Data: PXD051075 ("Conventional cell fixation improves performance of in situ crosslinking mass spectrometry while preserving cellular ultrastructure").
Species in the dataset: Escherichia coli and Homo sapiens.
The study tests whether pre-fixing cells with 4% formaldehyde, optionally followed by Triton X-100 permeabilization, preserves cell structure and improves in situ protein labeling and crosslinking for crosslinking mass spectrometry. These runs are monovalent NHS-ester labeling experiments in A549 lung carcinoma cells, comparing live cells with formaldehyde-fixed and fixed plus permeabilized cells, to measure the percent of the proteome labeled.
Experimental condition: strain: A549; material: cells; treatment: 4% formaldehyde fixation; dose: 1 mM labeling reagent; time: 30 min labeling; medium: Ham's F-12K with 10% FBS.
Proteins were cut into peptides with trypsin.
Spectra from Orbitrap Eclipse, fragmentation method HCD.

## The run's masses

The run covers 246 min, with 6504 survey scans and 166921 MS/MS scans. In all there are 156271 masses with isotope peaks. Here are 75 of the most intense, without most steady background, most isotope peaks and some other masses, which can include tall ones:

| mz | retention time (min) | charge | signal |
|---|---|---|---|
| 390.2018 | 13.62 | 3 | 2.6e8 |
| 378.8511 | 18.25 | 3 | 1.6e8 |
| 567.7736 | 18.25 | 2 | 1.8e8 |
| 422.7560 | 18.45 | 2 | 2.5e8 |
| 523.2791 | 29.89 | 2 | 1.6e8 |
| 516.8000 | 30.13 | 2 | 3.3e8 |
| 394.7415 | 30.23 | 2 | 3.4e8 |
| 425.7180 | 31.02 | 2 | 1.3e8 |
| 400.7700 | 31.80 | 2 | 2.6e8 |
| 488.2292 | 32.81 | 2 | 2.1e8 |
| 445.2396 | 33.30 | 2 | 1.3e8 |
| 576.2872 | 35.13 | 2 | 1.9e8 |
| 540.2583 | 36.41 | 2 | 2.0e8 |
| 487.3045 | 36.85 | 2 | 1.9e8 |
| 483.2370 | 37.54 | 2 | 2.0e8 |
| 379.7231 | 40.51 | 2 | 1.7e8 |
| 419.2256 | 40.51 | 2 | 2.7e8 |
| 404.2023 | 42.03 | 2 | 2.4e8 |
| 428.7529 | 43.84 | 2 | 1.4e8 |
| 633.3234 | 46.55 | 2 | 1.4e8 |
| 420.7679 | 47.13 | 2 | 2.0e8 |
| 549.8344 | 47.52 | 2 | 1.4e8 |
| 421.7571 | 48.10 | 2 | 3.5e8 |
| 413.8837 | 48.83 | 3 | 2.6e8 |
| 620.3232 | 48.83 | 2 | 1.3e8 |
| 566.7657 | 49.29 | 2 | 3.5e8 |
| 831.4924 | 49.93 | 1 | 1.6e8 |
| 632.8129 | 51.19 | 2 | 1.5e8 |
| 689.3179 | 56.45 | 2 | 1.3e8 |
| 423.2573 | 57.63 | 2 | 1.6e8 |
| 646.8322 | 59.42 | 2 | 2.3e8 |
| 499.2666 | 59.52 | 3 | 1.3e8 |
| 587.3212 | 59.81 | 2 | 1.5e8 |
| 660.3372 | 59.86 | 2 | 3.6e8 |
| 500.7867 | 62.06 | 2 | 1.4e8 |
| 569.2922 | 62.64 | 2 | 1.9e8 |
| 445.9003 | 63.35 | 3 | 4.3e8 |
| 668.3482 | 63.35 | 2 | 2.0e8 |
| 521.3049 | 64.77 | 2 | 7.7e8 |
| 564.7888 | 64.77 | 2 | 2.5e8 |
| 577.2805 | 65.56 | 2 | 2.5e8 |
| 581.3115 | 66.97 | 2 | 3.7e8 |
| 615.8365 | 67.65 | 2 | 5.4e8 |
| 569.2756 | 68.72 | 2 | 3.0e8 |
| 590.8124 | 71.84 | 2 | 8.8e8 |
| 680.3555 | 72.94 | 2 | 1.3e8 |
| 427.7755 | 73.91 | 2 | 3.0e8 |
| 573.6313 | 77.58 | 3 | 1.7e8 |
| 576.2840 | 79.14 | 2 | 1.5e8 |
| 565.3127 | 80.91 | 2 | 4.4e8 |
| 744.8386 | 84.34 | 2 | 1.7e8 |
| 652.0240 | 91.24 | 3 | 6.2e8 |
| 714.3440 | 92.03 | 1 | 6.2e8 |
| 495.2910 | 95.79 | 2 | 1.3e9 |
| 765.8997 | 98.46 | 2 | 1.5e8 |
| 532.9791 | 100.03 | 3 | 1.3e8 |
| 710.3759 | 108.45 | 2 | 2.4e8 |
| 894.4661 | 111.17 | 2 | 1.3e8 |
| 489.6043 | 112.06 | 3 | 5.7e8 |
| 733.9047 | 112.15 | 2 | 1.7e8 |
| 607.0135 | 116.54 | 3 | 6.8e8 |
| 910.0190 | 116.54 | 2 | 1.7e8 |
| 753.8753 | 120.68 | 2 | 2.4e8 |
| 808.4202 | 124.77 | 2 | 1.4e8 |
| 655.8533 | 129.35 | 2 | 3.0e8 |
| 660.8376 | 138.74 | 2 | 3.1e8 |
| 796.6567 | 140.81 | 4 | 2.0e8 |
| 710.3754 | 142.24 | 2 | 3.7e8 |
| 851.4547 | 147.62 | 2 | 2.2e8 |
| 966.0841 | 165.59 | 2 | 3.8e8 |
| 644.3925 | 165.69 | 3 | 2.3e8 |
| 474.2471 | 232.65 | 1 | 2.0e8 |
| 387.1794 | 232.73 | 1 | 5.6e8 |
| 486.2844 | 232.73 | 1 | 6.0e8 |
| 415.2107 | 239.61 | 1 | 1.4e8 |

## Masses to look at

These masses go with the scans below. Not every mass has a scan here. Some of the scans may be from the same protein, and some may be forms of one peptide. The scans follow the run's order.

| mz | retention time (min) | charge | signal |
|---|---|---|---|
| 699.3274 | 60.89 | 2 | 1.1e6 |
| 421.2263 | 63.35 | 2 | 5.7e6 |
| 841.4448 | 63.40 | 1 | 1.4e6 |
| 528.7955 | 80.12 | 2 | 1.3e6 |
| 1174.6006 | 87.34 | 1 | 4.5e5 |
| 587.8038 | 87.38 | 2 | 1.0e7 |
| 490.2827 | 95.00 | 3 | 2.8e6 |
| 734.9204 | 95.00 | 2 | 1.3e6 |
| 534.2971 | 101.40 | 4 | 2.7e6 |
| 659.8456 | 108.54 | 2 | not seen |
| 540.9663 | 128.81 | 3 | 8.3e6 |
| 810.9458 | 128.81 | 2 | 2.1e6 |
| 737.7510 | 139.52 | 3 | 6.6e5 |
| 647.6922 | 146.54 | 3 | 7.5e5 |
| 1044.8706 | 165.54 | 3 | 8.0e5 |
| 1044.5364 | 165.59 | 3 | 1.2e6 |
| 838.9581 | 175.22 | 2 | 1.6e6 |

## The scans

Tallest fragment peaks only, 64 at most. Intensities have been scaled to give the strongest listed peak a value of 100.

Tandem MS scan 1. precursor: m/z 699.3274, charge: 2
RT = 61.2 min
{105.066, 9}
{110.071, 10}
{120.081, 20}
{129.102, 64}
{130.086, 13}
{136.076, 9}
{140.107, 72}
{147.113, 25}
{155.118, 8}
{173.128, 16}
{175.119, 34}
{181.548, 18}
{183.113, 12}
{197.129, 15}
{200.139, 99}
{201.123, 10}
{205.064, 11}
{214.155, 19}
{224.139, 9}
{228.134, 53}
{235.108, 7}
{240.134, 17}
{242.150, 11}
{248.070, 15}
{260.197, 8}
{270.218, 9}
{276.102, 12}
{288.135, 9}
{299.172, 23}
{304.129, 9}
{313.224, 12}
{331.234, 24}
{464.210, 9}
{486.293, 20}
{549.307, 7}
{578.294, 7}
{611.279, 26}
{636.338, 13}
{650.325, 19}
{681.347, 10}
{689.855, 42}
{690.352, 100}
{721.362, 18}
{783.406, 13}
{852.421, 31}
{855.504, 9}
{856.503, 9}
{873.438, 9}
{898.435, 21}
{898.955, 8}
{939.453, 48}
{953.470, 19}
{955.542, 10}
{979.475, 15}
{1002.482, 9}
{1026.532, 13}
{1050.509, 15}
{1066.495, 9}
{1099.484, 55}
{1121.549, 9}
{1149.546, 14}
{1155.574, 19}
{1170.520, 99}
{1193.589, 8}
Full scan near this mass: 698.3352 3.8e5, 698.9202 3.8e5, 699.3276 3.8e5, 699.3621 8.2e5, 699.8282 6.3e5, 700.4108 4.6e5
Leading candidate: NIAC(cam)SGK(prop)FSSDR
ID confidence: 90%
Assigned peaks: 120.081 [imm F], 175.119 [y(1)], 200.139 [a(2)], 228.134 [b(2)], 299.172 [b(3)], 464.210 [y(4)], 611.279 [y(5)], 852.421 [y(7)], 939.453 [y(8)], 1099.484 [y(9)], 1170.520 [y(10)]

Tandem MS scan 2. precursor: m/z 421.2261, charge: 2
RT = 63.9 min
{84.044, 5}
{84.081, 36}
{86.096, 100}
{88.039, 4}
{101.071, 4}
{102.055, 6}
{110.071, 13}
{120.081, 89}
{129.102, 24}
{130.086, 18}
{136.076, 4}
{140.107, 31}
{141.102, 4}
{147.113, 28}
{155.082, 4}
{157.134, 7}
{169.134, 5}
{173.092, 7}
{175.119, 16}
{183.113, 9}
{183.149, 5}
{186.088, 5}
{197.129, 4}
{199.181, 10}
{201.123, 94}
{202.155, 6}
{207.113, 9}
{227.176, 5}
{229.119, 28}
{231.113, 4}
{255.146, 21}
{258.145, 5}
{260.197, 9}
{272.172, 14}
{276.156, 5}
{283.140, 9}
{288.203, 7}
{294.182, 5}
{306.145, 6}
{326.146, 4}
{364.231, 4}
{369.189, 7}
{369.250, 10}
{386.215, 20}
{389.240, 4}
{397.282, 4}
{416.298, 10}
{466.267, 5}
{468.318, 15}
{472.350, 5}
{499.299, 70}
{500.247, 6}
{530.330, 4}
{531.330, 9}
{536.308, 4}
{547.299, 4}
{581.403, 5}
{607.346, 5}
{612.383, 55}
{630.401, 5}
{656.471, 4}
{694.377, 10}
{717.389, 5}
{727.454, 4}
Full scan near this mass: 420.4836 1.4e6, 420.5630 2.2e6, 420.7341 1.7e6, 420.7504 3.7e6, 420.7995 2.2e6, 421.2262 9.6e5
Leading candidate: FSAFLEK
ID confidence: 99%
Assigned peaks: 84.044 [imm E-H2O], 84.081 [imm K-NH3], 86.096 [imm L/I], 102.055 [imm E], 120.081 [imm F], 129.102 [y(1)-H2O], 130.086 [y(1)-NH3], 147.113 [y(1)], 207.113 [a(2)], 258.145 [y(2)-H2O], 276.156 [y(2)], 306.145 [b(3)], 389.240 [y(3)], 536.308 [y(4)], 607.346 [y(5)], 694.377 [y(6)]

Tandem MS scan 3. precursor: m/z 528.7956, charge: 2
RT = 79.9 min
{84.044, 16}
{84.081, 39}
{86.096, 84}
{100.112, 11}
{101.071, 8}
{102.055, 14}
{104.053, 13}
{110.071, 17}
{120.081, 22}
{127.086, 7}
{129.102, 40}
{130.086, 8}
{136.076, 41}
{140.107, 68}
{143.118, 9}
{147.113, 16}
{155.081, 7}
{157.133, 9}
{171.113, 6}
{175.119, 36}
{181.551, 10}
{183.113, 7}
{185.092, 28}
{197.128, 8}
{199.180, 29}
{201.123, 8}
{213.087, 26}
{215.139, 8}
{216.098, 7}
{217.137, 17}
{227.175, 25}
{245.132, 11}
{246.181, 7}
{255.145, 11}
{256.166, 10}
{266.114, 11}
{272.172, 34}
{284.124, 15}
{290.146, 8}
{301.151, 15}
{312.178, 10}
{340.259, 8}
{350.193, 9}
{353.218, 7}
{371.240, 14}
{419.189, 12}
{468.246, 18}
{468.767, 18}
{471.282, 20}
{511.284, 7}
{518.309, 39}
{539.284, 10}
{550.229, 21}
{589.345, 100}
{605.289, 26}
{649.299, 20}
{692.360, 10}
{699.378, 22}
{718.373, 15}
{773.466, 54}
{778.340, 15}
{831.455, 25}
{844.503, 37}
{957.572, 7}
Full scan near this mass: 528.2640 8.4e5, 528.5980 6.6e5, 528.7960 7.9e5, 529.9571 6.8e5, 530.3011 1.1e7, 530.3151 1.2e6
Leading candidate: DPAK(prop)AFVPR
ID confidence: 90%
Assigned peaks: 120.081 [imm F], 175.119 [y(1)], 185.092 [a(2)], 213.087 [b(2)], 255.145 [y(2)-NH3], 266.114 [b(3)-H2O], 272.172 [y(2)], 284.124 [b(3)], 353.218 [internal-PAK(prop)], 371.240 [y(3)], 468.246 [b(4)], 471.282 [y(8)^2+], 511.284 [a(5)], 518.309 [y(4)], 539.284 [b(5)], 589.345 [y(5)], 773.466 [y(6)], 844.503 [y(7)]

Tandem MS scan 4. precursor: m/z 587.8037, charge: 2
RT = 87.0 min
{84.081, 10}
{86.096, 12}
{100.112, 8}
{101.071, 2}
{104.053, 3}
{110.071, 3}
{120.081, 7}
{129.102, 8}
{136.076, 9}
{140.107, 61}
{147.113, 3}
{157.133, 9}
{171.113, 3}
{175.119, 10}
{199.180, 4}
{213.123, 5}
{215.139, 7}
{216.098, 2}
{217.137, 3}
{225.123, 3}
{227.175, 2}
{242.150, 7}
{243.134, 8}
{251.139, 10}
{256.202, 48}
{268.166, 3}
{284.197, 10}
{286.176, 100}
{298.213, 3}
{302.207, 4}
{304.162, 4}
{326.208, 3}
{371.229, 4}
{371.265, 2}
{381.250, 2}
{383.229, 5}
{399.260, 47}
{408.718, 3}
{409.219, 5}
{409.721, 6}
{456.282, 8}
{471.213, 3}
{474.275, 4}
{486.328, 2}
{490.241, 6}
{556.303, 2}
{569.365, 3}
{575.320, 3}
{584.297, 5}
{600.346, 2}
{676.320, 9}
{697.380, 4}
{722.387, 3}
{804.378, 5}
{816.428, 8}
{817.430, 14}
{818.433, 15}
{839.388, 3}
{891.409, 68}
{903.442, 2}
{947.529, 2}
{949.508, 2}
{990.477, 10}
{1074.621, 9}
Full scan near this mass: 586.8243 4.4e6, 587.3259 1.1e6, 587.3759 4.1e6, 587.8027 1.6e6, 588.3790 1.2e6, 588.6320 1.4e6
Leading candidate: K(prop)VSQWWER
ID confidence: 90%
Assigned peaks: 101.071 [imm Q], 157.133 [a(1)], 175.119 [y(1)], 256.202 [a(2)], 284.197 [b(2)], 304.162 [y(2)], 371.229 [b(3)], 490.241 [y(3)], 676.320 [y(4)], 804.378 [y(5)], 891.409 [y(6)], 990.477 [y(7)]

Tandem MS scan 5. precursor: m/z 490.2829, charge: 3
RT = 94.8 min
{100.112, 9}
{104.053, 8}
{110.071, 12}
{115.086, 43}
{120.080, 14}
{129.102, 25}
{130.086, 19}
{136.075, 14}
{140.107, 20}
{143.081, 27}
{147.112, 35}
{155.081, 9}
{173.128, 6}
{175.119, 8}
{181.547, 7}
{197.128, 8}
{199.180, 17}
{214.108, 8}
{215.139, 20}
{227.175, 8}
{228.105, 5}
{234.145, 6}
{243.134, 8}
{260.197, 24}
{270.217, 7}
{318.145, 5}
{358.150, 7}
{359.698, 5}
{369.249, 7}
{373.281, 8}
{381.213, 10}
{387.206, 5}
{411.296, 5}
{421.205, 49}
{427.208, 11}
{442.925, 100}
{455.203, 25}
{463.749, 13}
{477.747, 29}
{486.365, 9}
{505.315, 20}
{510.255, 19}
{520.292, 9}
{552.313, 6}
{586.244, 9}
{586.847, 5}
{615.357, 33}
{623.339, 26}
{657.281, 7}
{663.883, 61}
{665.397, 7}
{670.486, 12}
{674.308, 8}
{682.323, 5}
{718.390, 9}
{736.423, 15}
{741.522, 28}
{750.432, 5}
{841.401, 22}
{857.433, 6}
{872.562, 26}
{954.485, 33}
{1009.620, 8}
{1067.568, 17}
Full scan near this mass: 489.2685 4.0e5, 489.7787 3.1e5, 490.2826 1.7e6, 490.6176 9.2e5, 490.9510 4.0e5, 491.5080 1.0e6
Leading candidate: AAPGYHMAK(prop)LIIK
ID confidence: 90%
Assigned peaks: 104.053 [imm M], 110.071 [imm H], 115.086 [a(2)], 129.102 [y(1)-H2O], 130.086 [y(1)-NH3], 136.075 [imm Y], 143.081 [b(2)], 147.112 [y(1)], 260.197 [y(2)], 318.145 [internal-PGY], 358.150 [internal-GYH], 369.249 [internal-AK(prop)L], 373.281 [y(3)], 387.206 [internal-MAK(prop)], 411.296 [internal-K(prop)LI], 442.925 [y(11)^3+], 455.203 [internal-PGYH], 486.365 [y(4)], 505.315 [y(8)^2+], 586.244 [internal-PGYHM], 586.847 [y(9)^2+], 615.357 [y(10)^2+], 657.281 [internal-PGYHMA], 663.883 [y(11)^2+], 670.486 [y(5)], 741.522 [y(6)], 872.562 [y(7)], 1009.620 [y(8)]

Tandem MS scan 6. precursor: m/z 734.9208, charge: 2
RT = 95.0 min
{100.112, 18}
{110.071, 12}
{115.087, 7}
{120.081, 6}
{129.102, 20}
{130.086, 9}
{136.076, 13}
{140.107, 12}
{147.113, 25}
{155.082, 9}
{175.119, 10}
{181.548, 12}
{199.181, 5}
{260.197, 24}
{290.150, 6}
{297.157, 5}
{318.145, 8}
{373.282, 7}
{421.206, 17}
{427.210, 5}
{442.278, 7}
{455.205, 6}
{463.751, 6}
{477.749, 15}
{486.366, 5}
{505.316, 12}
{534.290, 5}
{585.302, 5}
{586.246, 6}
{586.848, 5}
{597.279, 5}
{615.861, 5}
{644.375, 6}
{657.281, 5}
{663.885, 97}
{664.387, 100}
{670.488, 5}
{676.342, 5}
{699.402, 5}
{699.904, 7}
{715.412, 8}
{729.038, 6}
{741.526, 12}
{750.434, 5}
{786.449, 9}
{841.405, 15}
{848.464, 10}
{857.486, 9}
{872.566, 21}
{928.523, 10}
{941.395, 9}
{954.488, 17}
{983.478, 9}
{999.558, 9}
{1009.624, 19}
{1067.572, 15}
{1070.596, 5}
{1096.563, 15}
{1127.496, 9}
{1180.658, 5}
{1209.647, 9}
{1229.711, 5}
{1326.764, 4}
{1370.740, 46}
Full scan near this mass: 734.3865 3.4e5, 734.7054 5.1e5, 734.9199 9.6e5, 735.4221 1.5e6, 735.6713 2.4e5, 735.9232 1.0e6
The same neutral mass as scan 5, at another charge and at about the same time. The peaks in common include that scan's y(4), y(5), y(6), y(7), y(8), y(8)^2+, y(9)^2+ and y(11)^2+.
Leading candidate: AAPGYHMAK(prop)LIIK
ID confidence: 90%
Assigned peaks: 110.071 [imm H], 115.087 [a(2)], 129.102 [y(1)-H2O], 130.086 [y(1)-NH3], 136.076 [imm Y], 147.113 [y(1)], 155.082 [internal-PG], 260.197 [y(2)], 297.157 [b(4)], 318.145 [internal-PGY], 373.282 [y(3)], 455.205 [internal-PGYH], 486.366 [y(4)], 505.316 [y(8)^2+], 586.246 [internal-PGYHM], 586.848 [y(9)^2+], 597.279 [b(6)], 657.281 [internal-PGYHMA], 663.885 [y(11)^2+], 664.387 [y(11)^2+ iso1], 670.488 [y(5)], 699.402 [y(12)^2+], 699.904 [y(12)^2+ iso1], 741.526 [y(6)], 872.566 [y(7)], 983.478 [b(9)], 1009.624 [y(8)], 1096.563 [b(10)], 1209.647 [b(11)], 1229.711 [y(10)], 1326.764 [y(11)]

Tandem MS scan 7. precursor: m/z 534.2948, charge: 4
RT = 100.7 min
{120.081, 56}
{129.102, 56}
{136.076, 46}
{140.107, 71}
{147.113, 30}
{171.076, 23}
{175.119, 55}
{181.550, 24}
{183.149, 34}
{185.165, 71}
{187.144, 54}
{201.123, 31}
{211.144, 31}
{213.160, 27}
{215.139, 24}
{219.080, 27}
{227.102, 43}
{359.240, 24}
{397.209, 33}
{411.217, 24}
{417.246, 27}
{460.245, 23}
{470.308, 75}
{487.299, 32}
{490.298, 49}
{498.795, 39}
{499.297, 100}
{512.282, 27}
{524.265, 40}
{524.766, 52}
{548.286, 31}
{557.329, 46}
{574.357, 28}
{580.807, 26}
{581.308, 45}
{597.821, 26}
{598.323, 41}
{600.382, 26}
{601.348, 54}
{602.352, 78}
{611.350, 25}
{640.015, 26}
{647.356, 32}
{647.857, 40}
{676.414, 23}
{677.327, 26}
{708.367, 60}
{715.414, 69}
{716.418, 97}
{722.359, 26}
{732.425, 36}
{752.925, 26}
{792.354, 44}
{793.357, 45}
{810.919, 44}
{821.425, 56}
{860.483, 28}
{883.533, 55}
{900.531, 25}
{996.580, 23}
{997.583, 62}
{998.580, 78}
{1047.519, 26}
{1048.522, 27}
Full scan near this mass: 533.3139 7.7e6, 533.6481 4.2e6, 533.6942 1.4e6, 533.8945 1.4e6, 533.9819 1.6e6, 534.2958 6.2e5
Leading candidate: LVTSIGDVVN(deam)HDPVVGDRLK
ID confidence: 50%
Competing matches: other [50%]
Assigned peaks: 129.102 [y(1)-H2O], 147.113 [y(1)], 185.165 [a(2)], 213.160 [b(2)], 810.919 [y(15)^2+], 883.533 [y(8)]

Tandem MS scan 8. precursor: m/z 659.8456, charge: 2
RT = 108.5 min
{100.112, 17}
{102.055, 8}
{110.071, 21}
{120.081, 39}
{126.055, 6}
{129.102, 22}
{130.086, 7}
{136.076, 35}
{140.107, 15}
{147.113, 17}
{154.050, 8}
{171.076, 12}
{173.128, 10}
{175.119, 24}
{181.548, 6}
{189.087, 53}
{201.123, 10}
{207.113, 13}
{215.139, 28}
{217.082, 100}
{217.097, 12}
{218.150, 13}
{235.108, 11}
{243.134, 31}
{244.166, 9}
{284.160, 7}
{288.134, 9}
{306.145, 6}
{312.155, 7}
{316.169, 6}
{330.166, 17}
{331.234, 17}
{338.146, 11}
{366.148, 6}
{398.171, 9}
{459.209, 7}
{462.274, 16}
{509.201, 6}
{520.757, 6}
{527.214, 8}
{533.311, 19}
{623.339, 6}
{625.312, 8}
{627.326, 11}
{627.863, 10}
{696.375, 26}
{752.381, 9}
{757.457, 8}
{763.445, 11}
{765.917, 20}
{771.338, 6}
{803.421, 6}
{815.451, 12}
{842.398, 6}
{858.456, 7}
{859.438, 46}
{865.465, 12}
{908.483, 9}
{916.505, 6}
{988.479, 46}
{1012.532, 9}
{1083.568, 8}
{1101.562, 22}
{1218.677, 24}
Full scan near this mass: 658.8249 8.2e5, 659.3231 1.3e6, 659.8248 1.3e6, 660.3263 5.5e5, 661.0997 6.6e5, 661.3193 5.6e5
Leading candidate: FSAFLEK(prop)EYK at M+1
ID confidence: 40%
Competing matches: other [60%]
Assigned peaks: 102.055 [imm E], 120.081 [imm F], 129.102 [y(1)-H2O], 130.086 [y(1)-NH3], 136.076 [imm Y], 147.113 [y(1)], 207.113 [a(2)], 217.097 [b(2)-H2O], 235.108 [b(2)], 288.134 [b(3)-H2O], 306.145 [b(3)], 623.339 [y(4)], 752.381 [y(5)], 865.465 [y(6)], 1012.532 [y(7)], 1083.568 [y(8)]

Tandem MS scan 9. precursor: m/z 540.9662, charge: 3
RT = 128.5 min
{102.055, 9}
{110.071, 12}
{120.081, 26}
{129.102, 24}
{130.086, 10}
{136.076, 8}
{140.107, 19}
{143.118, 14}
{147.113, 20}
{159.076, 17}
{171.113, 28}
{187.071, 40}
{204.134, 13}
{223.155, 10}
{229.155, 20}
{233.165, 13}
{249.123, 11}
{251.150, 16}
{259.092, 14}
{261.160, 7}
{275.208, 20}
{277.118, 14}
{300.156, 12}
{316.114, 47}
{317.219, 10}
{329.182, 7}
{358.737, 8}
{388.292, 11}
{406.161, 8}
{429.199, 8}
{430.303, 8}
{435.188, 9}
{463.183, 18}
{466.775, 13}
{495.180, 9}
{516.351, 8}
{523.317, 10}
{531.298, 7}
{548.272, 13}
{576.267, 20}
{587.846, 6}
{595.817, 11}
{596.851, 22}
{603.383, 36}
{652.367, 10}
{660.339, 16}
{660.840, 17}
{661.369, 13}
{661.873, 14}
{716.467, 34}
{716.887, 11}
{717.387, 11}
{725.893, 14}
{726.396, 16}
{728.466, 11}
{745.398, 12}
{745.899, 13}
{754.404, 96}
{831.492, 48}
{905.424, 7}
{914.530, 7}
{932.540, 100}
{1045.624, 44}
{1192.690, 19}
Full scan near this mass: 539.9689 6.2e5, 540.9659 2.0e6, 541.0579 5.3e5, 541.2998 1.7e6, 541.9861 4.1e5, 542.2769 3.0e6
Leading candidate: IGEEFLTDLSQLKK
ID confidence: 99%
Assigned peaks: 102.055 [imm E], 120.081 [imm F], 129.102 [y(1)-H2O], 130.086 [y(1)-NH3], 143.118 [a(2)], 147.113 [y(1)], 159.076 [internal-GE-CO], 171.113 [b(2)], 187.071 [internal-GE], 233.165 [internal-FL-CO], 249.123 [internal-EF-CO], 259.092 [internal-EE], 261.160 [internal-FL], 275.208 [y(2)], 277.118 [internal-EF], 300.156 [b(3)], 316.114 [internal-GEE], 329.182 [internal-LSQ], 358.737 [y(6)^2+], 388.292 [y(3)], 406.161 [internal-EEF], 429.199 [b(4)], 463.183 [internal-GEEF], 466.775 [y(8)^2+], 516.351 [y(4)], 523.317 [y(9)^2+], 548.272 [a(5)], 576.267 [b(5)], 587.846 [y(10)-H2O^2+], 596.851 [y(10)^2+], 603.383 [y(5)], 652.367 [y(11)-H2O^2+], 661.369 [y(11)^2+], 661.873 [y(11)^2+ iso1], 716.467 [y(6)], 716.887 [y(12)-H2O^2+], 717.387 [y(12)-NH3^2+], 725.893 [y(12)^2+], 726.396 [y(12)^2+ iso1], 745.398 [y(13)-H2O^2+], 745.899 [y(13)-H2O^2+ iso1], 754.404 [y(13)^2+], 831.492 [y(7)], 905.424 [b(8)], 914.530 [y(8)-H2O], 932.540 [y(8)], 1045.624 [y(9)], 1192.690 [y(10)]

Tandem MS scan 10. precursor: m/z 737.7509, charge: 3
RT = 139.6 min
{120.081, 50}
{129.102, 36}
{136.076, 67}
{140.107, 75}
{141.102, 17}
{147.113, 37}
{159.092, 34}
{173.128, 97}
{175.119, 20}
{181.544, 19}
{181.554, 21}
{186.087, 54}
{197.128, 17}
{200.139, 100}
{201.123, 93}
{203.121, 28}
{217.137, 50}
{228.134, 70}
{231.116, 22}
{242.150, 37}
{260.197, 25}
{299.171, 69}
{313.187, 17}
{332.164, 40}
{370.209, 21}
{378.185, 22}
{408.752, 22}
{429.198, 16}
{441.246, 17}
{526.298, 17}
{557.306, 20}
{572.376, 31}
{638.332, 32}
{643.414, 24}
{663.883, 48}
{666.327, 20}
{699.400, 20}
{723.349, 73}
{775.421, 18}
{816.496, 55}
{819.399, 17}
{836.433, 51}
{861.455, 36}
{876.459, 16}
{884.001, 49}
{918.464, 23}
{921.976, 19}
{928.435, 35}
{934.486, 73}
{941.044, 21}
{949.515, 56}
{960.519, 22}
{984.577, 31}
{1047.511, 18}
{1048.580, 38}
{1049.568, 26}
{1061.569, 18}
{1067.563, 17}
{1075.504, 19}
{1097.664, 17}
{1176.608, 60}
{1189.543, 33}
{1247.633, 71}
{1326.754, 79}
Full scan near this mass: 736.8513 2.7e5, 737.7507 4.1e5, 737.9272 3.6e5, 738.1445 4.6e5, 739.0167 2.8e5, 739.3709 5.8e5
Leading candidate: TVMIGGK(prop)AAPGYHMAK(prop)LIIK
ID confidence: 40%
Competing matches: other [60%]
Assigned peaks: 129.102 [y(1)-H2O], 136.076 [imm Y], 147.113 [y(1)], 173.128 [a(2)], 201.123 [b(2)], 228.134 [internal-IGG], 260.197 [y(2)], 299.171 [internal-GGK(prop)], 313.187 [internal-GK(prop)A], 332.164 [b(3)], 370.209 [internal-GGK(prop)A], 663.883 [y(11)^2+], 699.400 [y(12)^2+], 884.001 [y(16)^2+], 1326.754 [y(11)]

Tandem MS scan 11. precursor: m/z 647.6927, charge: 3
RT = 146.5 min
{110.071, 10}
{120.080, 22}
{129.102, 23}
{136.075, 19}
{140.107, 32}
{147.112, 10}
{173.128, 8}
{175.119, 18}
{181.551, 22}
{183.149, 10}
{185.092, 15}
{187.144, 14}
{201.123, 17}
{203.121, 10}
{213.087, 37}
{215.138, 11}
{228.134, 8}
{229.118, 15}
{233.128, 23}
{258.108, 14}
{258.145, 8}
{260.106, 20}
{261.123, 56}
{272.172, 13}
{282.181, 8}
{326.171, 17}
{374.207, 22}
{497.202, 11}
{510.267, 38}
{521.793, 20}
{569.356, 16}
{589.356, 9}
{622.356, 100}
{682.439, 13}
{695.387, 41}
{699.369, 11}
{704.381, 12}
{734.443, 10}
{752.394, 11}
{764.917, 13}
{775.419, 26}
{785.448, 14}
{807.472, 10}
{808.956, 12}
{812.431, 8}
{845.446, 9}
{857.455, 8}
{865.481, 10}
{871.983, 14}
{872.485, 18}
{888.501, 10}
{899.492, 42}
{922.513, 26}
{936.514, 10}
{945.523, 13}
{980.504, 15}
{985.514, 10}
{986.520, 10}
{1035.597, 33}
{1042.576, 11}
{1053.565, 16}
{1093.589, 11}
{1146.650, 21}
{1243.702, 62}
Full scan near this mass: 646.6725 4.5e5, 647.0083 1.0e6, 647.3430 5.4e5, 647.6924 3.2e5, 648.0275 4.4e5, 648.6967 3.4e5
Leading candidate: RWLLLCNPGLADTIVEK
ID confidence: 99%
Assigned peaks: 129.102 [y(1)-H2O], 147.112 [y(1)], 258.145 [y(2)-H2O], 521.793 [y(10)^2+], 569.356 [b(4)], 589.356 [y(5)], 682.439 [b(5)], 704.381 [y(6)], 775.419 [y(7)], 785.448 [b(6)], 888.501 [y(8)], 899.492 [b(7)], 945.523 [y(9)], 1042.576 [y(10)], 1053.565 [b(9)]

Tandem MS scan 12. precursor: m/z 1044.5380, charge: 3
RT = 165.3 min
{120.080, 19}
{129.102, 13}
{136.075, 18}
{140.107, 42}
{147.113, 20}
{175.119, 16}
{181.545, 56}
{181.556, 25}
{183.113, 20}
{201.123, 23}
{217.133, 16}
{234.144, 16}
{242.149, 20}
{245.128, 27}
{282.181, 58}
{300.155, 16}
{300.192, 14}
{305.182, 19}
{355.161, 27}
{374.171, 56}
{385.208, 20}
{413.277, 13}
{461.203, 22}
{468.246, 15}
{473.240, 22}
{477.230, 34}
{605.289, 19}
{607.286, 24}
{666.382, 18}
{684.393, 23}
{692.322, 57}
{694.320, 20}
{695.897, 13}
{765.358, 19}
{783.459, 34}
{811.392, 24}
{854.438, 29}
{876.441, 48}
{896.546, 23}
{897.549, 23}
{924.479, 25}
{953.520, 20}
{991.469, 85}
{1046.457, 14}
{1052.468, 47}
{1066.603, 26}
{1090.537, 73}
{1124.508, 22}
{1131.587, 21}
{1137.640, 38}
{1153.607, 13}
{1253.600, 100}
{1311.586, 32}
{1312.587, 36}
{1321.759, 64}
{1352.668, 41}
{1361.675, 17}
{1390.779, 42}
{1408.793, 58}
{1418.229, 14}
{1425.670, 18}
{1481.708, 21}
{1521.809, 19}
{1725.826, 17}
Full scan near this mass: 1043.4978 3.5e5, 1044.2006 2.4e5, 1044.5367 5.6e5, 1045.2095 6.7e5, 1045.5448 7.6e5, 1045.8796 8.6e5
Leading candidate: VSLAEK(prop)VIPAADLSQQISTAGTEASGTGNMK at M+1
ID confidence: 40%
Competing matches: other [60%]
Assigned peaks: 129.102 [y(1)-H2O], 147.113 [y(1)], 282.181 [b(3)-H2O], 300.155 [internal-ADL], 300.192 [b(3)], 355.161 [internal-PAAD], 385.208 [internal-AEK(prop)], 468.246 [internal-PAADL], 607.286 [y(6)], 666.382 [b(6)-H2O], 684.393 [b(6)], 694.320 [y(7)], 765.358 [y(8)], 783.459 [b(7)], 896.546 [b(8)], 897.549 [b(8) iso1], 1052.468 [y(11)], 1311.586 [y(14)], 1312.587 [y(14) iso1], 1418.229 [b(29)-H2O^2+]

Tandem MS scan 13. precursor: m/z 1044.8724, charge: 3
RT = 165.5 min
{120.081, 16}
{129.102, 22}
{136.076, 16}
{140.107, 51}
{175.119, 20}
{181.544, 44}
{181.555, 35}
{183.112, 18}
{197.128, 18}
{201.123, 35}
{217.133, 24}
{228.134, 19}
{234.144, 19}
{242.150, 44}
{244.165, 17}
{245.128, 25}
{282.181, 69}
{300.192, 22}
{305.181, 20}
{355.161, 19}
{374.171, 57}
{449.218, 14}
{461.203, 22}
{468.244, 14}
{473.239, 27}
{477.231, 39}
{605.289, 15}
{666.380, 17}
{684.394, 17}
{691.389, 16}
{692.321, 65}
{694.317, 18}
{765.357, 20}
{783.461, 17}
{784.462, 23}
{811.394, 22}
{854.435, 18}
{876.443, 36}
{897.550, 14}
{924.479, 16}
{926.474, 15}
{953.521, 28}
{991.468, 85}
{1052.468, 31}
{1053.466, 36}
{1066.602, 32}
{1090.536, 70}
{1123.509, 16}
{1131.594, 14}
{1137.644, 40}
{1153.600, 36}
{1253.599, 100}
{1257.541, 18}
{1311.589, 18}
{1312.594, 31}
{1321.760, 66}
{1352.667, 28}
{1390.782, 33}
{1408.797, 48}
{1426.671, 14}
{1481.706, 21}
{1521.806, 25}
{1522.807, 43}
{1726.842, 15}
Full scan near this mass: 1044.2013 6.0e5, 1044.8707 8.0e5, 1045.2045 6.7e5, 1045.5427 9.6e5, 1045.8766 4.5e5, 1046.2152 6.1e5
Leading candidate: VSLAEK(prop)VIPAADLSQQISTAGTEASGTGNMK at M+2
ID confidence: 40%
Competing matches: other [60%]
Assigned peaks: 129.102 [y(1)-H2O], 282.181 [b(3)-H2O], 300.192 [b(3)], 449.218 [y(4)], 666.380 [b(6)-H2O], 684.394 [b(6)], 694.317 [y(7)], 765.357 [y(8)], 783.461 [b(7)], 784.462 [b(7) iso1], 1052.468 [y(11)], 1053.466 [y(11) iso1], 1123.509 [y(12)], 1311.589 [y(14)], 1312.594 [y(14) iso1]

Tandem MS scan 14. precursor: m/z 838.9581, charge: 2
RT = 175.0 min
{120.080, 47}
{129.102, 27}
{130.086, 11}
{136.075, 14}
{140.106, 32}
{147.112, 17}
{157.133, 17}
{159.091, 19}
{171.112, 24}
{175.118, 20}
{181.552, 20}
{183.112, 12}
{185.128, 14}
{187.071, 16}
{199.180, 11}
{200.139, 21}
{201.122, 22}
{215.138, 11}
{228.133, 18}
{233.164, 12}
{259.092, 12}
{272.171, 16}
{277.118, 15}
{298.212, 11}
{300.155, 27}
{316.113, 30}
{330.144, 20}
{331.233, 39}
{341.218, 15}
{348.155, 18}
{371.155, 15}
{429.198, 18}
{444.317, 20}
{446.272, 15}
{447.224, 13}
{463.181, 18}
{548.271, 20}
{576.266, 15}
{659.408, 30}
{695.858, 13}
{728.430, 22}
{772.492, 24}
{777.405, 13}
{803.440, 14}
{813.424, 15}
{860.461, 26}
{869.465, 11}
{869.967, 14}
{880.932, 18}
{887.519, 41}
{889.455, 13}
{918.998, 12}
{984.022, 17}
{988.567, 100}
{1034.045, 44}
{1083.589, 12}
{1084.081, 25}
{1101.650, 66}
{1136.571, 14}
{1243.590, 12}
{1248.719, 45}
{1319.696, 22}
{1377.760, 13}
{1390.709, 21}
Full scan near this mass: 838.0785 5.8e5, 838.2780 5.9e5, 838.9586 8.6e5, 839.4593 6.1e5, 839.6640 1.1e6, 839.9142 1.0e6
Against scan 9, this peptide measures about 56.02 Da heavier. Shared peaks include scan 9's b(2), b(3), b(4), b(5) and y(1). Moved by the same mass: that scan's y(2) to 331.233, y(3) to 444.317, y(5) to 659.408, y(6) to 772.492, y(7) to 887.519.
Leading candidate: IGEEFLTDLSQLK(prop)K
ID confidence: 90%
Assigned peaks: 120.080 [imm F], 129.102 [y(1)-H2O], 130.086 [y(1)-NH3], 147.112 [y(1)], 171.112 [b(2)], 300.155 [b(3)], 316.113 [internal-GEE], 331.233 [y(2)], 429.198 [b(4)], 444.317 [y(3)], 463.181 [internal-GEEF], 548.271 [a(5)], 576.266 [b(5)], 659.408 [y(5)], 772.492 [y(6)], 887.519 [y(7)], 988.567 [y(8)], 1101.650 [y(9)], 1248.719 [y(10)], 1377.760 [y(11)]

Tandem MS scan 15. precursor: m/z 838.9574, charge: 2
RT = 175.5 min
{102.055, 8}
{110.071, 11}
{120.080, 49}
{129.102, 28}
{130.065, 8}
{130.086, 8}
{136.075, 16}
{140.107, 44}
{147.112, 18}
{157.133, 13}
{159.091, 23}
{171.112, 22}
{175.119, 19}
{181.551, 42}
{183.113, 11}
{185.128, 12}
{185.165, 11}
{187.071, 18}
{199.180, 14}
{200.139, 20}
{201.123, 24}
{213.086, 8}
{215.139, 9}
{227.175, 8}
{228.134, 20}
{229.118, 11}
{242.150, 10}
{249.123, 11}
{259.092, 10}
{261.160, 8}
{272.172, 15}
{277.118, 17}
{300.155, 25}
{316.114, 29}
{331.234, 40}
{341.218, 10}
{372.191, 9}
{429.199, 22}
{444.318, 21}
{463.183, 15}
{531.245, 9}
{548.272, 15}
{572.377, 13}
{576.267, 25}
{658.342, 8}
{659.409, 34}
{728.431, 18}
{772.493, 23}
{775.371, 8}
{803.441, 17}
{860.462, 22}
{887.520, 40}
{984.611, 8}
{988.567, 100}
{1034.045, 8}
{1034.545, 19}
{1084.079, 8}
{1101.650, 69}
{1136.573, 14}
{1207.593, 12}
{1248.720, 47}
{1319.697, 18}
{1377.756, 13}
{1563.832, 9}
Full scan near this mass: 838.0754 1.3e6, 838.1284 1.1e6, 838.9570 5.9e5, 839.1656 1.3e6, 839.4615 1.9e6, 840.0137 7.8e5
The same precursor as scan 14. Shared peaks include scan 14's y(3), y(5), y(6), y(7), y(8), y(9), y(10) and y(11).
Leading candidate: IGEEFLTDLSQLK(prop)K
ID confidence: 90%
Assigned peaks: 102.055 [imm E], 120.080 [imm F], 129.102 [y(1)-H2O], 130.086 [y(1)-NH3], 147.112 [y(1)], 171.112 [b(2)], 183.113 [internal-LS-H2O], 187.071 [internal-GE], 201.123 [internal-LS], 215.139 [internal-LT], 229.118 [internal-DL], 242.150 [internal-QL], 249.123 [internal-EF-CO], 259.092 [internal-EE], 261.160 [internal-FL], 277.118 [internal-EF], 300.155 [b(3)], 316.114 [internal-GEE], 331.234 [y(2)], 429.199 [b(4)], 444.318 [y(3)], 463.183 [internal-GEEF], 548.272 [a(5)], 572.377 [y(4)], 576.267 [b(5)], 659.409 [y(5)], 772.493 [y(6)], 887.520 [y(7)], 988.567 [y(8)], 1101.650 [y(9)], 1248.720 [y(10)], 1377.756 [y(11)], 1563.832 [y(13)]

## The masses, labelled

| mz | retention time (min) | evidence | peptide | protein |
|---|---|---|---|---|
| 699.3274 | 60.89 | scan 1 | NIAC(cam)SGK(prop)FSSDR | PYGB |
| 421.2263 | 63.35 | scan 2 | FSAFLEK | PYGB |
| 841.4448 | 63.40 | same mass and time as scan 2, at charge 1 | FSAFLEK | PYGB |
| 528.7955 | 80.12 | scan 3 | DPAK(prop)AFVPR | PYGB |
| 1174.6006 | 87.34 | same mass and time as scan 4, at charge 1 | K(prop)VSQWWER | HACD3 |
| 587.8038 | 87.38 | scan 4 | K(prop)VSQWWER | HACD3 |
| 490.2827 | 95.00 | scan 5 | AAPGYHMAK(prop)LIIK | PYGB |
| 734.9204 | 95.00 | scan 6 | AAPGYHMAK(prop)LIIK | PYGB |
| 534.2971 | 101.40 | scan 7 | LVTSIGDVVN(deam)HDPVVGDRLK (uncertain) | PYGB, if the peptide is right |
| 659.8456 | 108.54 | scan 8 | FSAFLEK(prop)EYK at M+1 (only a guess) | PYGB, if the peptide is right |
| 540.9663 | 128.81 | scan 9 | IGEEFLTDLSQLKK | PYGB |
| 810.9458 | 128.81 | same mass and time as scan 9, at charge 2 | IGEEFLTDLSQLKK | PYGB |
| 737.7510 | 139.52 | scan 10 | TVMIGGK(prop)AAPGYHMAK(prop)LIIK (only a guess) | PYGB, if the peptide is right |
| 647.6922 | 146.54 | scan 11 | RWLLLCNPGLADTIVEK | PYGB |
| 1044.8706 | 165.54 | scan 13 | VSLAEK(prop)VIPAADLSQQISTAGTEASGTGNMK at M+2 (only a guess) | PYGB, if the peptide is right |
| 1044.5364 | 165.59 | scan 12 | VSLAEK(prop)VIPAADLSQQISTAGTEASGTGNMK at M+1 (only a guess) | PYGB, if the peptide is right |
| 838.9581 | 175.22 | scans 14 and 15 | IGEEFLTDLSQLK(prop)K | PYGB |

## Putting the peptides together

- Scans 1, 2, 3, 5, 6, 9, 11, 14 and 15: 6 peptides of Glycogen phosphorylase, brain form (PYGB, P11216). These scans cover residues 491-521, 546-552, 594-602, 610-622 and 805-816 of its 843 residues. Scans 7, 8, 10, 12 and 13 may belong here too.